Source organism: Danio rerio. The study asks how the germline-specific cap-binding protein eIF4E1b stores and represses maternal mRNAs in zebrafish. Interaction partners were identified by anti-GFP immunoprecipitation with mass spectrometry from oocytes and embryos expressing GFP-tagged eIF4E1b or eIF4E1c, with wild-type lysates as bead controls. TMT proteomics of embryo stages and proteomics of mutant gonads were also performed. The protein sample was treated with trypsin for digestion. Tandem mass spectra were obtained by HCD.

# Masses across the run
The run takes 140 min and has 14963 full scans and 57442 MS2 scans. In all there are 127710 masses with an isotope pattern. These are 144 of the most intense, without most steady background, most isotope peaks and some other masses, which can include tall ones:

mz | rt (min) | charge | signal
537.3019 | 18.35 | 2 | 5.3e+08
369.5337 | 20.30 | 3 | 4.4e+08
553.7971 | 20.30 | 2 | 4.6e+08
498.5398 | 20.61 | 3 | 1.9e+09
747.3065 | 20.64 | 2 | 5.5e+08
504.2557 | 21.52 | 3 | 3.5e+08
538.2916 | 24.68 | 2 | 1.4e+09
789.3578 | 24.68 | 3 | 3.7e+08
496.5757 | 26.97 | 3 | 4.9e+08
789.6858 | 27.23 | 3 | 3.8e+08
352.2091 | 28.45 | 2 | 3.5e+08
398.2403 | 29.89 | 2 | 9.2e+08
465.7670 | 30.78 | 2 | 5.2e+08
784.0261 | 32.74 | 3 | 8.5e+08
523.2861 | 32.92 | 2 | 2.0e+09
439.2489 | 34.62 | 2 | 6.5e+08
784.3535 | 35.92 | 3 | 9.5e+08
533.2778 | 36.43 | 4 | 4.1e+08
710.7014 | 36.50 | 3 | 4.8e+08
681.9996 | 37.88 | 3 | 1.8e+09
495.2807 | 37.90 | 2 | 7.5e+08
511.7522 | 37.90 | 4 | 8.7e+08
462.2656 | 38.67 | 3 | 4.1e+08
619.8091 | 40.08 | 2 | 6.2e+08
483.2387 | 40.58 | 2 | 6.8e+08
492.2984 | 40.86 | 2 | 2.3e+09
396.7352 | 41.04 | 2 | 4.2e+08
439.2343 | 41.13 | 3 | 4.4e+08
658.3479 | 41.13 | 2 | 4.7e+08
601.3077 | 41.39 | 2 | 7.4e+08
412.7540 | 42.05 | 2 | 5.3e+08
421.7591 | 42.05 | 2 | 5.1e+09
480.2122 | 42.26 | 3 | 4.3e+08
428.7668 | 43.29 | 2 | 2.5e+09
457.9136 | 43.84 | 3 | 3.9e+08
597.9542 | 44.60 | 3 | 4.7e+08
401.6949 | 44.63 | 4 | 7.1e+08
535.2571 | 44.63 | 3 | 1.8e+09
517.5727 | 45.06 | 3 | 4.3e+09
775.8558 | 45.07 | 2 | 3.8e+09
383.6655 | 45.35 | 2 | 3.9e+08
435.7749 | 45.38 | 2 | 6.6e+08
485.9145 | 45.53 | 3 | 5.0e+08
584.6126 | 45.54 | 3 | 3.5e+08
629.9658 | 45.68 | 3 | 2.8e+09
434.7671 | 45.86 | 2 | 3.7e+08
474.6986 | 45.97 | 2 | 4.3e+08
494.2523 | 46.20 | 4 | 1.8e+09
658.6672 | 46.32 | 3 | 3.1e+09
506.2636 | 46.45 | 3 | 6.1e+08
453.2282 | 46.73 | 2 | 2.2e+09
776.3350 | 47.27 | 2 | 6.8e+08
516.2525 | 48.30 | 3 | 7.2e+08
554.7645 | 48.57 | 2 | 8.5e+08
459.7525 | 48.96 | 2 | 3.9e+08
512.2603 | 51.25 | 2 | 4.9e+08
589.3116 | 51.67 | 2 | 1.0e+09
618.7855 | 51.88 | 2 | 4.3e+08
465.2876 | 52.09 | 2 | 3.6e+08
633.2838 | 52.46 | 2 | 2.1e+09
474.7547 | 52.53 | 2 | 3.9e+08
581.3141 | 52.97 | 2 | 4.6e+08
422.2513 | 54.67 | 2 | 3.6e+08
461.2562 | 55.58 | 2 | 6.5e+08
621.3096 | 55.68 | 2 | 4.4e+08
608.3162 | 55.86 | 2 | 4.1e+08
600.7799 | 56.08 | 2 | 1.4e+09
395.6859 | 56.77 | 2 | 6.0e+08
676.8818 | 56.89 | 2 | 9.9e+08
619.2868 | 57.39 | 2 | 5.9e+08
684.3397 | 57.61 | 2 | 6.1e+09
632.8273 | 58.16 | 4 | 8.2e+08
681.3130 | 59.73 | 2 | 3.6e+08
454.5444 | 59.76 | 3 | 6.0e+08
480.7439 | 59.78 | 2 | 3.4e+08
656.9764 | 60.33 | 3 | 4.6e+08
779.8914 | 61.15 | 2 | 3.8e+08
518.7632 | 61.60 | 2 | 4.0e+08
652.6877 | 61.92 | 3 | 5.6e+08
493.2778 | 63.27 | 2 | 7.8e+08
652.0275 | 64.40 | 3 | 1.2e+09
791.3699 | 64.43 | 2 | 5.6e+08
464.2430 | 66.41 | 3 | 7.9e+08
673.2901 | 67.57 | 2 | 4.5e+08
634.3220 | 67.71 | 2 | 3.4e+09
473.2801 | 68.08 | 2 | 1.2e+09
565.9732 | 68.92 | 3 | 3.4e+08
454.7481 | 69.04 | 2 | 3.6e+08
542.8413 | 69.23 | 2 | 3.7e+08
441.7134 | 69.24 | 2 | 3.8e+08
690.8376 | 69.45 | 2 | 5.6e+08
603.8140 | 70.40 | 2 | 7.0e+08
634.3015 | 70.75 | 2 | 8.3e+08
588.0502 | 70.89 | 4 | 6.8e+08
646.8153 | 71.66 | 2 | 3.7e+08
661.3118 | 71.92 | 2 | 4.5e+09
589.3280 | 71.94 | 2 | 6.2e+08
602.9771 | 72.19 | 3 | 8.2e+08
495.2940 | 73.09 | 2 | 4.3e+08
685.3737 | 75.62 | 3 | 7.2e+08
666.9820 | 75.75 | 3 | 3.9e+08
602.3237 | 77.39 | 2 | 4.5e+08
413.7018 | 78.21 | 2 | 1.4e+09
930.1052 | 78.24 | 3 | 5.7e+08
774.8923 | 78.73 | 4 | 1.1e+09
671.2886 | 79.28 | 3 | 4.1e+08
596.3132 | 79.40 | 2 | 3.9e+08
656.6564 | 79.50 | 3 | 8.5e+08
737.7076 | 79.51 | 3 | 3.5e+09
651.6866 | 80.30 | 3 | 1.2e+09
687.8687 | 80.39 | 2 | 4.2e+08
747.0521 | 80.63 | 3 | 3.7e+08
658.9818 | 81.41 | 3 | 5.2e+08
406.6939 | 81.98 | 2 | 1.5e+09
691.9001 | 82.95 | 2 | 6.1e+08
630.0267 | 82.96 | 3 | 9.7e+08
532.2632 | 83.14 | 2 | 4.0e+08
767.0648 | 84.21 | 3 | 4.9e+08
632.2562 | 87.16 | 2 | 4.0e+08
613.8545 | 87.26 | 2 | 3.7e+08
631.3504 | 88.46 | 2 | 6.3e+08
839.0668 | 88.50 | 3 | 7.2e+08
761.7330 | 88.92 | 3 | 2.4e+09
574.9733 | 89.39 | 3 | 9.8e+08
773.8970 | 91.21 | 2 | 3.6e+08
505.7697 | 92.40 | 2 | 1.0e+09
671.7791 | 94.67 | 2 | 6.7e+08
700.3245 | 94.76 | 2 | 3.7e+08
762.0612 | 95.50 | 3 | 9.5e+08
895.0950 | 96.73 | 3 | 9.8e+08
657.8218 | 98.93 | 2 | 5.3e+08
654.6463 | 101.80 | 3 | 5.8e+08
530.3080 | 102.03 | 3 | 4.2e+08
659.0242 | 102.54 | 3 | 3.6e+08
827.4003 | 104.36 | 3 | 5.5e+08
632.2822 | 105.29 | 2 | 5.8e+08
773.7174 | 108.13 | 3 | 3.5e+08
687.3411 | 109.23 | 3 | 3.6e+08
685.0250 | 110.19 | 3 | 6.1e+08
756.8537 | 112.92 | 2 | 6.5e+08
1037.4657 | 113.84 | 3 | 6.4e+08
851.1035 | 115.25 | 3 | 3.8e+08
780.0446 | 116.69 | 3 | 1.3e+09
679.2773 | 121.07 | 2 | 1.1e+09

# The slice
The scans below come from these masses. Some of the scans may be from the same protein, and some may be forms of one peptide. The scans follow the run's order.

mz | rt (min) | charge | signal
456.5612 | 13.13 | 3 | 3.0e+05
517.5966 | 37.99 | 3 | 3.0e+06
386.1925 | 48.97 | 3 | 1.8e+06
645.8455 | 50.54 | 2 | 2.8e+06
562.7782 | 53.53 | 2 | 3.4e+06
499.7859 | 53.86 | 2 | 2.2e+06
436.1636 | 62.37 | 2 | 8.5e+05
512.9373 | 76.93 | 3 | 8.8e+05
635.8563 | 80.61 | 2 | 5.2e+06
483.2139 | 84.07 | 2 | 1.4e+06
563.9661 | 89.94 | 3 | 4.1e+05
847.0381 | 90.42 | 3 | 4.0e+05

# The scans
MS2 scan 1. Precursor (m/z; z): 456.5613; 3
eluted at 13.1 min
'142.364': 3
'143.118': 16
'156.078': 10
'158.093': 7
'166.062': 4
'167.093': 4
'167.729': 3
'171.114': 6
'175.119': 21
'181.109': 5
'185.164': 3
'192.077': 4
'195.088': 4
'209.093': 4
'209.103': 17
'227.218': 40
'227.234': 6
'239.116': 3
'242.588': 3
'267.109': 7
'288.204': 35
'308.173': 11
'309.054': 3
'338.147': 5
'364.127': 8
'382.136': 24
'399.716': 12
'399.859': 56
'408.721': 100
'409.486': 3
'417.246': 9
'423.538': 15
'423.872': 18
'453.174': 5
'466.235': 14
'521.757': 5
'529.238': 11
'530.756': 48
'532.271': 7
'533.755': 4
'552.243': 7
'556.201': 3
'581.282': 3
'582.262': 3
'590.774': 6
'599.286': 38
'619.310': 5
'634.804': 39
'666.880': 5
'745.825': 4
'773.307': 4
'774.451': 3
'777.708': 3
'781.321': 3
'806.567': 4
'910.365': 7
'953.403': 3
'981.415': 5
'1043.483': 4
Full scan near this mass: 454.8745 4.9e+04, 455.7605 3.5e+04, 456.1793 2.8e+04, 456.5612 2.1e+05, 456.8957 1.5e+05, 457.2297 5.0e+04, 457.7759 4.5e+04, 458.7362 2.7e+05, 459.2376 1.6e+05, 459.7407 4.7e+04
Best hit: VAHEDQRDEIR
Match probability: 99%
What each peak is: y1 at 175.119 | y2 at 288.204 | y3 at 417.246 | y4 at 532.271 | y6^2 at 408.721 | y7^2 at 466.235 | y8^2 at 530.756 | y9^2 at 599.286 | y9^3 at 399.859 | y10^2 at 634.804 | y10^3 at 423.538 | b2 at 171.114 | b3 at 308.173 | b5 at 552.243 | y1-17 at 158.093 | y6-18^2 at 399.716 | y8-17 at 1043.483 | y9-17^2 at 590.774 | a2 at 143.118 | internal AH-28 at 181.109 | internal AH at 209.103 | internal HE-28 at 239.116 | internal HE at 267.109 | internal AHE at 338.147 | internal HED-18 at 364.127 | internal HED at 382.136 | internal AHED at 453.174 | internal EDQR at 529.238 | y10^3 M+1 at 423.872

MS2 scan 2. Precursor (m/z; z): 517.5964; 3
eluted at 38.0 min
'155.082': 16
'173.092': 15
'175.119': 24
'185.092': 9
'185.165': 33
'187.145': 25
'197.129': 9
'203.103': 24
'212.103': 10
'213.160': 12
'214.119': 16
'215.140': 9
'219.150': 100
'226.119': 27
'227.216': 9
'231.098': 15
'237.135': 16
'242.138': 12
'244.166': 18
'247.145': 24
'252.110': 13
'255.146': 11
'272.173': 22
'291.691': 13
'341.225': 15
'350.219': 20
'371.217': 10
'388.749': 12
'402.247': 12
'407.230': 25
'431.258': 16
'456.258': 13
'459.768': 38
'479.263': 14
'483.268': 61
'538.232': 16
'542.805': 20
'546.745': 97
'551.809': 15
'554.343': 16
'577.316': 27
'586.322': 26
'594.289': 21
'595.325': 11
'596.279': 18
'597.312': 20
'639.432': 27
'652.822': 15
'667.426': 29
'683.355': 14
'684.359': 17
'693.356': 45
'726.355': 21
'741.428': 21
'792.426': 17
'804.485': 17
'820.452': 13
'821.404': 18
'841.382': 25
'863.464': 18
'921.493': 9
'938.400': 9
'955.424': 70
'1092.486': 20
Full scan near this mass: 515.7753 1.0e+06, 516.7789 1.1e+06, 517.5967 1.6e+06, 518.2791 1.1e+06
Best hit: FVIVHNDENPNPR
Match probability: 99%
What each peak is: y1 at 175.119 | y2 at 272.173 | y4 at 483.268 | y4^2 at 242.138 | y5 at 597.312 | y6 at 726.355 | y7 at 841.382 | y8 at 955.424 | y9 at 1092.486 | y9^2 at 546.745 | y10^2 at 596.279 | y11^2 at 652.822 | b2 at 247.145 | y2-17 at 255.146 | y8-17 at 938.400 | y9-17^2 at 538.232 | y12-18^2 at 693.356 | a2 at 219.150 | internal VI-28 at 185.165 | internal NP at 212.103 | internal VI at 213.160 | internal VH at 237.135 | internal HN at 252.110 | internal IVH at 350.219
Probable co-eluting peptide: ATAVVDGQFK [z=2] - b2 at 173.092 | y4 at 479.263 | y5 at 594.289 | y7 at 792.426 | y8 at 863.464

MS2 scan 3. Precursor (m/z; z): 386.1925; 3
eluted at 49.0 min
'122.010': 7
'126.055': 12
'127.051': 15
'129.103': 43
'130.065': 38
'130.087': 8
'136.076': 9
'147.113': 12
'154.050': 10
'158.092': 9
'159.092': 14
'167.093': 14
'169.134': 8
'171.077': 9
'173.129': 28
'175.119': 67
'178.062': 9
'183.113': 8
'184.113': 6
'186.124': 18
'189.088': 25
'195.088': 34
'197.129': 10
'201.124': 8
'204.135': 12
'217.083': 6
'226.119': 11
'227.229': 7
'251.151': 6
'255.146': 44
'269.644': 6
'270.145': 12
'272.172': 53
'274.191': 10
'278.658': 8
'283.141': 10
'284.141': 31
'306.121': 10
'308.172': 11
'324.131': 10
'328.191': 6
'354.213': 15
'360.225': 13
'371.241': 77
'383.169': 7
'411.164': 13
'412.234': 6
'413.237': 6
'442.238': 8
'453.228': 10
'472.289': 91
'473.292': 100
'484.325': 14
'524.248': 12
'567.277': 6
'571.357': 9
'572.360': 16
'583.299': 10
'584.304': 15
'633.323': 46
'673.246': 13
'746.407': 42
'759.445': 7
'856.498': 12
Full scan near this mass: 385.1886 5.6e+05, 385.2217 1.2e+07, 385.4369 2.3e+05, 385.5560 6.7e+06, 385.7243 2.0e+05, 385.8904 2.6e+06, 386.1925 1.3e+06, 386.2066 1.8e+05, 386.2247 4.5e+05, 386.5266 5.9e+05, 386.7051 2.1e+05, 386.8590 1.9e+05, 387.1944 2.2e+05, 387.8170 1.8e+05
Best hit: SEGHLC[+45.9877]LPVR
Match probability: 90%
What each peak is: y1 at 175.119 | y2 at 274.191 | y3 at 371.241 | y3^2 at 186.124 | y4 at 484.325 | y5 at 633.323 | y6 at 746.407 | y7^2 at 442.238 | b2 at 217.083 | b4 at 411.164 | b5 at 524.248 | b6 at 673.246 | y1-17 at 158.092 | y3-17 at 354.213 | a2 at 189.088 | a4 at 383.169 | internal EGH-18 at 306.121 | internal GHL at 308.172 | internal EGH at 324.131

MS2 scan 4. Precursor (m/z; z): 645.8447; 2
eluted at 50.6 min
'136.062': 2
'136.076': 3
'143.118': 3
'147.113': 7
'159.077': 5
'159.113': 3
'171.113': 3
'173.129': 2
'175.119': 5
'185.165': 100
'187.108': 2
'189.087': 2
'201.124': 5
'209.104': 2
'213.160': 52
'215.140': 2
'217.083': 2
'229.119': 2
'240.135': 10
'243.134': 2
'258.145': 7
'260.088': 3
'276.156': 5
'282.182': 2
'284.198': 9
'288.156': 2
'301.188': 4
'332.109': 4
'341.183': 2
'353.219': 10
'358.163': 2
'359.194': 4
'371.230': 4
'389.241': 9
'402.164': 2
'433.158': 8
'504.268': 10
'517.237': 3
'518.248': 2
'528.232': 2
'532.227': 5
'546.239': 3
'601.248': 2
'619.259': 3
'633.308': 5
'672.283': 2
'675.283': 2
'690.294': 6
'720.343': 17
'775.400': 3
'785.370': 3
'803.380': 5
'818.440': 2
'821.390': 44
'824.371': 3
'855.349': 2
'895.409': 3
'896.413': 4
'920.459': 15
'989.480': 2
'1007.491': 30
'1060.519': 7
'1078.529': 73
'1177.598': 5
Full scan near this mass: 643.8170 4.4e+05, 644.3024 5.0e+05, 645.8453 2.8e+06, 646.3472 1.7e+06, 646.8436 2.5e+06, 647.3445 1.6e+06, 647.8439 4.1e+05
Best hit: LVASVTSEDLEK
Match probability: 99%
What each peak is: y1 at 147.113 | y2 at 276.156 | y3 at 389.241 | y4 at 504.268 | y5 at 633.308 | y6 at 720.343 | y7 at 821.390 | y8 at 920.459 | y9 at 1007.491 | y10 at 1078.529 | y11 at 1177.598 | b2 at 213.160 | b3 at 284.198 | b4 at 371.230 | y2-18 at 258.145 | y7-18 at 803.380 | y9-18 at 989.480 | y10-18 at 1060.519 | b4-18 at 353.219 | a2 at 185.165 | internal VA-28 at 143.118 | internal AS at 159.077 | internal SV-28 at 159.113 | internal VA at 171.113 | internal VT-28 at 173.129 | internal SV at 187.108 | internal TS at 189.087 | internal VT at 201.124 | internal LE-28 at 215.140 | internal SE at 217.083 | internal DL at 229.119 | internal LE at 243.134 | internal SVT at 288.156 | internal SED at 332.109 | internal EDL at 358.163 | internal ASVT at 359.194 | internal TSED at 433.158

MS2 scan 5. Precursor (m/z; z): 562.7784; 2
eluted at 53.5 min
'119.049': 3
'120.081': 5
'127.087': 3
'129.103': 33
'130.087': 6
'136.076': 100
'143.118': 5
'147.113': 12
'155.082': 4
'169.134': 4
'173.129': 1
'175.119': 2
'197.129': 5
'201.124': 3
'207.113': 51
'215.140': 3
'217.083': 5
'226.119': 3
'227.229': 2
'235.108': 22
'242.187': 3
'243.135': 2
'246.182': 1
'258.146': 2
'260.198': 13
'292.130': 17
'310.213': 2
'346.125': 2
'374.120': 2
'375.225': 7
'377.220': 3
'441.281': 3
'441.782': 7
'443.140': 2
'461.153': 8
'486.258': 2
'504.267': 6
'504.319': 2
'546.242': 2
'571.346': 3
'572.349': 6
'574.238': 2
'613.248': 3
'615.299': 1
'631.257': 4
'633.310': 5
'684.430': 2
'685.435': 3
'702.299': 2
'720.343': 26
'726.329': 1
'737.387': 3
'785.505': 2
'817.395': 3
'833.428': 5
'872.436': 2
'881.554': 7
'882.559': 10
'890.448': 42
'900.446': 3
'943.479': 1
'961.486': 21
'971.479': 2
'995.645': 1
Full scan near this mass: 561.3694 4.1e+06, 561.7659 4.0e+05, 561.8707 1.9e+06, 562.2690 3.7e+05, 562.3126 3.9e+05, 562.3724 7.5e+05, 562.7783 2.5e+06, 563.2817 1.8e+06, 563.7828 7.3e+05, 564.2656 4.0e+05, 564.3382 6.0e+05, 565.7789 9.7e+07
Best hit: YAGLSEEDLK
Match probability: 99%
What each peak is: y1 at 147.113 | y2 at 260.198 | y3 at 375.225 | y4 at 504.267 | y5 at 633.310 | y6 at 720.343 | y7 at 833.428 | y8 at 890.448 | y9 at 961.486 | b2 at 235.108 | b3 at 292.130 | y1-18 at 129.103 | y1-17 at 130.087 | y2-18 at 242.187 | y4-18 at 486.258 | y5-18 at 615.299 | y8-18 at 872.436 | y9-18 at 943.479 | a2 at 207.113 | internal LS-28 at 173.129 | internal LS at 201.124 | internal SE at 217.083 | internal GLS at 258.146 | internal SEE at 346.125 | internal EED at 374.120 | internal SEED at 461.153 | imm. Y at 136.076
Probable co-eluting peptide: GPAYGFSAEVK [z=2] - b2 at 155.082 | b3 at 226.119 | y2 at 246.182 | y7 at 737.387 | y8 at 900.446 | y9 at 971.479

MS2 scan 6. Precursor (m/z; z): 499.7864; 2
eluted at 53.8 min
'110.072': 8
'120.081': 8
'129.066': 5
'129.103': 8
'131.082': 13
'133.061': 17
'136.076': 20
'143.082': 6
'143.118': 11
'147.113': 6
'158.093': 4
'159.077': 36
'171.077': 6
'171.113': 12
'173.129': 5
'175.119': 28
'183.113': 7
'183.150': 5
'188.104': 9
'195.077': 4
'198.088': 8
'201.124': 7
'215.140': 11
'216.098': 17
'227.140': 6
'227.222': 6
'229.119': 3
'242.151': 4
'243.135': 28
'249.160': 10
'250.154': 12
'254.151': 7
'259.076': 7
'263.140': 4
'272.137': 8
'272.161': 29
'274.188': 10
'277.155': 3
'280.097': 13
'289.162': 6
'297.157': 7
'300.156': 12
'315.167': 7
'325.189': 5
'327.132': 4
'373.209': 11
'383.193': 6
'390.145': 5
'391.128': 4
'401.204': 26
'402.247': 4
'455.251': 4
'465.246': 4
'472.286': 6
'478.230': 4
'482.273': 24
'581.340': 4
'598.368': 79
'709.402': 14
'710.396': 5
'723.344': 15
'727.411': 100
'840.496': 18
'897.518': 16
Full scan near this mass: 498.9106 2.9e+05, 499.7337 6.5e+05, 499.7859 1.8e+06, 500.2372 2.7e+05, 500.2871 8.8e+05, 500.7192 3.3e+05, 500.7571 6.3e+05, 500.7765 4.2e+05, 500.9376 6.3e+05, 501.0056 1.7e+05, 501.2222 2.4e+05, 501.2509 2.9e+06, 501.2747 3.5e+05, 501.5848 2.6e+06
Best hit: TGLEVPLNR
Match probability: 99%
What each peak is: y1 at 175.119 | y2 at 289.162 | y3 at 402.247 | y4^2 at 250.154 | y5 at 598.368 | y6 at 727.411 | y7 at 840.496 | y8 at 897.518 | b2 at 159.077 | b3 at 272.161 | b4 at 401.204 | y1-17 at 158.093 | y2-17 at 272.137 | y4-17 at 482.273 | y5-17 at 581.340 | y6-18 at 709.402 | b3-18 at 254.151 | b4-18 at 383.193 | a2 at 131.082 | a4 at 373.209 | internal GL-28 at 143.118 | internal GL at 171.113 | internal EV-28 at 201.124 | internal LE-28 at 215.140 | internal EV at 229.119 | internal LE at 243.135 | internal GLE at 300.156 | internal PLN at 325.189

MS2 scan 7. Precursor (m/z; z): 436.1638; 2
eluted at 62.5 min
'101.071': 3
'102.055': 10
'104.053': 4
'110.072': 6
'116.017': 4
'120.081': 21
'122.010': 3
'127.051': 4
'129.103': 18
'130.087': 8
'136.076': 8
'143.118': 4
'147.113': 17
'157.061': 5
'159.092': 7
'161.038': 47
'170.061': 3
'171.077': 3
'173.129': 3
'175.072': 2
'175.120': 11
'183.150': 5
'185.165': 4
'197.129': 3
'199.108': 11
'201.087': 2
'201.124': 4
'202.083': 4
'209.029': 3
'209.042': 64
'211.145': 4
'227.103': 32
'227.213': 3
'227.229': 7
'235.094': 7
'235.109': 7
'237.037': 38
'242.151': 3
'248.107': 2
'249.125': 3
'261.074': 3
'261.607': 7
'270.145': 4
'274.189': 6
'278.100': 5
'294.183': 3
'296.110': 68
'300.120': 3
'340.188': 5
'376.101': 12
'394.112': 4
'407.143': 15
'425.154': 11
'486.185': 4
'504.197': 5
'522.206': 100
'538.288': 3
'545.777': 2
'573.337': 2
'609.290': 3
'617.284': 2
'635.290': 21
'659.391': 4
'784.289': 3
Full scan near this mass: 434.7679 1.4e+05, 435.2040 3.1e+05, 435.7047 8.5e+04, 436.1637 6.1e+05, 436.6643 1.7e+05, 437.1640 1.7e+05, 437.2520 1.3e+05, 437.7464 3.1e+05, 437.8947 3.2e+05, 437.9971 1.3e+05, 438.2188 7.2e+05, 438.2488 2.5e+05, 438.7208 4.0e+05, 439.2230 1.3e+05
Best hit: SC[+45.9877]IPEC[+45.9877]K
Match probability: 90%
What each peak is: y1 at 147.113 | y2 at 296.110 | y3 at 425.154 | y4 at 522.206 | y4^2 at 261.607 | y5 at 635.290 | y6 at 784.289 | b2 at 237.037 | y1-18 at 129.103 | y1-17 at 130.087 | y2-18 at 278.100 | y3-18 at 407.143 | y4-18 at 504.197 | y5-18 at 617.284 | a2 at 209.042 | internal IP-28 at 183.150 | internal PE-28 at 199.108 | internal IP at 211.145 | internal PE at 227.103 | internal IPE at 340.188 | internal PEC[+45.9877] at 376.101 | imm. E at 102.055

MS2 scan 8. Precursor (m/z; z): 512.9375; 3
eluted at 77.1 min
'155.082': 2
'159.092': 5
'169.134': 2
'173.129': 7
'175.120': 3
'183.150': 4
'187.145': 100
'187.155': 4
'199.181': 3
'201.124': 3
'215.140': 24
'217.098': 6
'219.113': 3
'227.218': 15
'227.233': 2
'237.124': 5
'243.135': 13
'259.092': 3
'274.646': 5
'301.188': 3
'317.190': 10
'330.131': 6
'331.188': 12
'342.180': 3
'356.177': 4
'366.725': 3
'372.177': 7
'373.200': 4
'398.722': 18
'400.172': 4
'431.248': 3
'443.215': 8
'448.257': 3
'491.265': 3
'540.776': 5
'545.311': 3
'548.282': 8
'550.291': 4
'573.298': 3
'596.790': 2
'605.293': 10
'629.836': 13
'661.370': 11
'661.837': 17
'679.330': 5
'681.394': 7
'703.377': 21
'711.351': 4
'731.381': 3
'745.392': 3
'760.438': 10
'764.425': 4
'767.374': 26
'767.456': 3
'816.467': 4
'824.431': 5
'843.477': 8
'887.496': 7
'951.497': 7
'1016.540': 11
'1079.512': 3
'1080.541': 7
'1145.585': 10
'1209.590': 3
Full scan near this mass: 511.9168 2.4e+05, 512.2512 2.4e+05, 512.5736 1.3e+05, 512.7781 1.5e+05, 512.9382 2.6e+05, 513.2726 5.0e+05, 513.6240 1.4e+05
Best hit: LTIEKARFEVHR with a calcium ion in place of two protons (+37.947 Da) (unlocalised)
Match probability: 40%
Close rivals: something else (confidence 60%)
What each peak is: y1 at 175.120 | y8 at 1080.541 | y8^2 at 540.776 | y9 at 1209.590 | y9^2 at 605.293 | y10^2 at 661.837 | b2 at 215.140 | y9-17^2 at 596.790 | a2 at 187.145

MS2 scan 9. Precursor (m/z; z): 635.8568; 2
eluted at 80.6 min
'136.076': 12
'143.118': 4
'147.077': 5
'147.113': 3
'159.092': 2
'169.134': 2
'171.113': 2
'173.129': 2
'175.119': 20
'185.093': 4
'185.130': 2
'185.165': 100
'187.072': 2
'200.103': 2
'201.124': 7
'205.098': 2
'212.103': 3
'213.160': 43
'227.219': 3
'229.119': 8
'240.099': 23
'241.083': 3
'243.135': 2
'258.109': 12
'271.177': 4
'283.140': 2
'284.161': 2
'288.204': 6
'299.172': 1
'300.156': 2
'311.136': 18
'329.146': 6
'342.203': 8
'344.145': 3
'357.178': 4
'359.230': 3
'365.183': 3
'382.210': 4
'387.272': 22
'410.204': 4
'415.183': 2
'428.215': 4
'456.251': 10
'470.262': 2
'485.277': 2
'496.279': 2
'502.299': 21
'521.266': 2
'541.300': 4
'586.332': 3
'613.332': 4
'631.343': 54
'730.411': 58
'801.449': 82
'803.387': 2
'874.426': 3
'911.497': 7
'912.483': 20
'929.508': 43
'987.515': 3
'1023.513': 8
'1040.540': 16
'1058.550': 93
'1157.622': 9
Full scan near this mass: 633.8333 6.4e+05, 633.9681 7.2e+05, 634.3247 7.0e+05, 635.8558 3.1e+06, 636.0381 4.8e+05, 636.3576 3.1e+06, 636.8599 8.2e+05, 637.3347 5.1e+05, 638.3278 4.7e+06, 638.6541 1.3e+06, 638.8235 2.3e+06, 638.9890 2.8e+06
Best hit: LVEQAVEDVLR
Match probability: 99%
What each peak is: y1 at 175.119 | y2 at 288.204 | y3 at 387.272 | y4 at 502.299 | y5 at 631.343 | y6 at 730.411 | y7 at 801.449 | y8 at 929.508 | y9 at 1058.550 | y10 at 1157.622 | b2 at 213.160 | b3 at 342.203 | b4 at 470.262 | b5 at 541.300 | y2-17 at 271.177 | y4-17 at 485.277 | y5-18 at 613.332 | y8-18 at 911.497 | y8-17 at 912.483 | y8-18^2 at 456.251 | y9-18 at 1040.540 | y9-17^2 at 521.266 | a2 at 185.165 | internal AV-28 at 143.118 | internal AV at 171.113 | internal QA at 200.103 | internal VE-28 at 201.124 | internal VE at 229.119 | internal EQ-18 at 240.099 | internal EQ at 258.109 | internal QAV at 299.172 | internal AVE at 300.156 | internal EQA-18 at 311.136 | internal EQA at 329.146 | internal VED at 344.145 | internal VEQ at 357.178 | internal AVED at 415.183 | internal VEQA at 428.215

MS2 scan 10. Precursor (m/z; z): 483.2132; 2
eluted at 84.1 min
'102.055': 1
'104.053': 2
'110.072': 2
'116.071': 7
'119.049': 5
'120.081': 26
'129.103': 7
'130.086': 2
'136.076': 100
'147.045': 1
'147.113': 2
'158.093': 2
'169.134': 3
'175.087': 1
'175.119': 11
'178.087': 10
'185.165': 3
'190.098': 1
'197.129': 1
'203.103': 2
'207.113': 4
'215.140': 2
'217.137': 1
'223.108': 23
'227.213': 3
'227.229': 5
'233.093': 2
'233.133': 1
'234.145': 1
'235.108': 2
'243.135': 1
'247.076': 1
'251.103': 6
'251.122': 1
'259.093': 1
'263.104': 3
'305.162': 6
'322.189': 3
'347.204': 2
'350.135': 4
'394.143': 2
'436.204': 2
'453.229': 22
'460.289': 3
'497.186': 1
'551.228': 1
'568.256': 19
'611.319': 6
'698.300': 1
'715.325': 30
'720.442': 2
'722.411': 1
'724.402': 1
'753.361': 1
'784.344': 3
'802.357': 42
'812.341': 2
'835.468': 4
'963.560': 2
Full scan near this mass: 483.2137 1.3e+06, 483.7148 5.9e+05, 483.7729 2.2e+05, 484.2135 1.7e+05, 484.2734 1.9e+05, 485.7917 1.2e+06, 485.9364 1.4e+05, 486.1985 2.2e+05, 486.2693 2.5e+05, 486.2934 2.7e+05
Best hit: YSFDMFR
Match probability: 99%
What each peak is: y1 at 175.119 | y2 at 322.189 | y3 at 453.229 | y4 at 568.256 | y5 at 715.325 | y6 at 802.357 | b2 at 251.103 | y1-17 at 158.093 | y2-17 at 305.162 | y3-17 at 436.204 | y4-17 at 551.228 | y5-17 at 698.300 | y6-18 at 784.344 | b2-18 at 233.093 | a2 at 223.108 | internal SF-28 at 207.113 | internal SF at 235.108 | internal DM at 247.076 | internal FD at 263.104 | internal SFD at 350.135 | internal FDM at 394.143 | imm. M at 104.053 | imm. F at 120.081 | imm. Y at 136.076

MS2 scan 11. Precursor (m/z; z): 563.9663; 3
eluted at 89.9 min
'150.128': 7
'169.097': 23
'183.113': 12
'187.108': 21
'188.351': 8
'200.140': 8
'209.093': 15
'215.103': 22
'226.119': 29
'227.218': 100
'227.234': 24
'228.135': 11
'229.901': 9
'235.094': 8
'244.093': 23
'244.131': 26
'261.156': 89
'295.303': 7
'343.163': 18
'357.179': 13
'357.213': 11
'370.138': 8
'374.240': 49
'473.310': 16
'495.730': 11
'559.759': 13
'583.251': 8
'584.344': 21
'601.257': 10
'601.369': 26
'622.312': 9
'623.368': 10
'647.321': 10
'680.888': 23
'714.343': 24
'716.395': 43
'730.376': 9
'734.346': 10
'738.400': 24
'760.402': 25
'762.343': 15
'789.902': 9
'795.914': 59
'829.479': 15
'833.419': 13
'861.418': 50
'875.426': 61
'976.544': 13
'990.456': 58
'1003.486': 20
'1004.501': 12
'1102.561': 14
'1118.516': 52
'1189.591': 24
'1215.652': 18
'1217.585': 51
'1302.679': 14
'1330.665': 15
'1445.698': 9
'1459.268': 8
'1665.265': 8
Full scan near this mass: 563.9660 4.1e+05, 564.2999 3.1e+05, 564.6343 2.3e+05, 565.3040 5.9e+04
Best hit: VDDDRLFLDQVLNK
Match probability: 99%
What each peak is: y2 at 261.156 | y3 at 374.240 | y4 at 473.310 | y5 at 601.369 | y6 at 716.395 | y7 at 829.479 | y8 at 976.544 | y10^2 at 623.368 | y11^2 at 680.888 | y12^2 at 738.400 | y13^2 at 795.914 | b2 at 215.103 | b5 at 601.257 | b6 at 714.343 | b7 at 861.418 | b10 at 1217.585 | y2-17 at 244.131 | y3-17 at 357.213 | y5-17 at 584.344 | b5-18 at 583.251 | a2 at 187.108 | a7 at 833.419 | a10 at 1189.591 | internal QV-28 at 200.140 | internal QV at 228.135 | internal DQ at 244.093 | internal DQV at 343.163 | internal LDQ at 357.179

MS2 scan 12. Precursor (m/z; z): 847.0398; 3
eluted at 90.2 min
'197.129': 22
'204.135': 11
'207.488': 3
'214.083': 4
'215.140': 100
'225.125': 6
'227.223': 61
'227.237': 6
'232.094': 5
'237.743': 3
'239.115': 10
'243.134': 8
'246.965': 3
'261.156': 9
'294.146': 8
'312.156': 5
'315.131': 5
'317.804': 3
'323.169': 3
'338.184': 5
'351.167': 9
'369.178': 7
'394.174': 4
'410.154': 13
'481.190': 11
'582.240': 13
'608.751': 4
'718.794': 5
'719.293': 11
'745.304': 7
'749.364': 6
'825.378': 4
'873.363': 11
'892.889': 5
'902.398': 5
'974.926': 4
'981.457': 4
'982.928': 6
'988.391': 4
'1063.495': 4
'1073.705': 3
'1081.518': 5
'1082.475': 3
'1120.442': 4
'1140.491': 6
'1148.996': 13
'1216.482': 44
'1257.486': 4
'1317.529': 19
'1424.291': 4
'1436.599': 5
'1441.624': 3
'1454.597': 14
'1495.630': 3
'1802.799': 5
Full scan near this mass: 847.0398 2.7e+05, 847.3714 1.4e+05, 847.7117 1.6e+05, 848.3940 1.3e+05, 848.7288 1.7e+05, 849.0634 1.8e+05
Best hit: EISGSTYFTVHTPMDQYTAC[+45.9877]GGK
Match probability: 90%
What each peak is: y2 at 204.135 | y3 at 261.156 | y4 at 410.154 | y5 at 481.190 | y6 at 582.240 | y7 at 745.304 | y8 at 873.363 | y9 at 988.391 | y11 at 1216.482 | y11^2 at 608.751 | y12 at 1317.529 | y13 at 1454.597 | y17^2 at 982.928 | y21^2 at 1148.996 | b2 at 243.134 | y13-18^2 at 718.794 | y13-17^2 at 719.293 | y16-17^2 at 892.889 | y21-17^2 at 1140.491 | b2-18 at 225.125 | b3-18 at 312.156 | b4-18 at 369.178 | a2 at 215.140 | internal SGS-18 at 214.083 | internal SGS at 232.094 | internal HT at 239.115 | internal TVH at 338.184

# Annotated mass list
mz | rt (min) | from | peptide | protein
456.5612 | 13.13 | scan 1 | VAHEDQRDEIR | wdr46
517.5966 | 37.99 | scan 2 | FVIVHNDENPNPR | parp12a
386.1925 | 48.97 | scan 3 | SEGHLC[+45.9877]LPVR | nadk2
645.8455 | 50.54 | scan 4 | LVASVTSEDLEK | parp12a
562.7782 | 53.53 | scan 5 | YAGLSEEDLK | nadk2
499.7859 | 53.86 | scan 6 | TGLEVPLNR | nadk2
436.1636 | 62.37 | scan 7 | SC[+45.9877]IPEC[+45.9877]K | zpd
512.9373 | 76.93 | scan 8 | LTIEKARFEVHR with a calcium ion in place of two protons (+37.947 Da) (unlocalised) (only a guess) | fsaf1, if the peptide is right
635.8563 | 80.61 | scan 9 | LVEQAVEDVLR | nadk2
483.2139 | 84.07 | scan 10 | YSFDMFR | zpd
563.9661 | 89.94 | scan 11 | VDDDRLFLDQVLNK | fsaf1
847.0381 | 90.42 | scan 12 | EISGSTYFTVHTPMDQYTAC[+45.9877]GGK | zpd

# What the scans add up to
- Scans 2 and 4: 2 peptides of Poly (ADP-ribose) polymerase family, member 12a (parp12a, Q1LUY0). These scans cover residues 49-61 and 387-398 of its 663 residues.
- Scans 3, 5, 6 and 9: 4 peptides of NAD kinase 2, mitochondrial (nadk2, A0A8M2B840). These scans cover residues 75-84, 174-183, 331-341 and 347-355 of its 446 residues.
- Scans 7, 10 and 12: 3 peptides of Zona pellucida glycoprotein d isoform X1 (zpd, A0A8M2BA45). These scans cover residues 68-90, 255-261 and 285-291 of its 360 residues.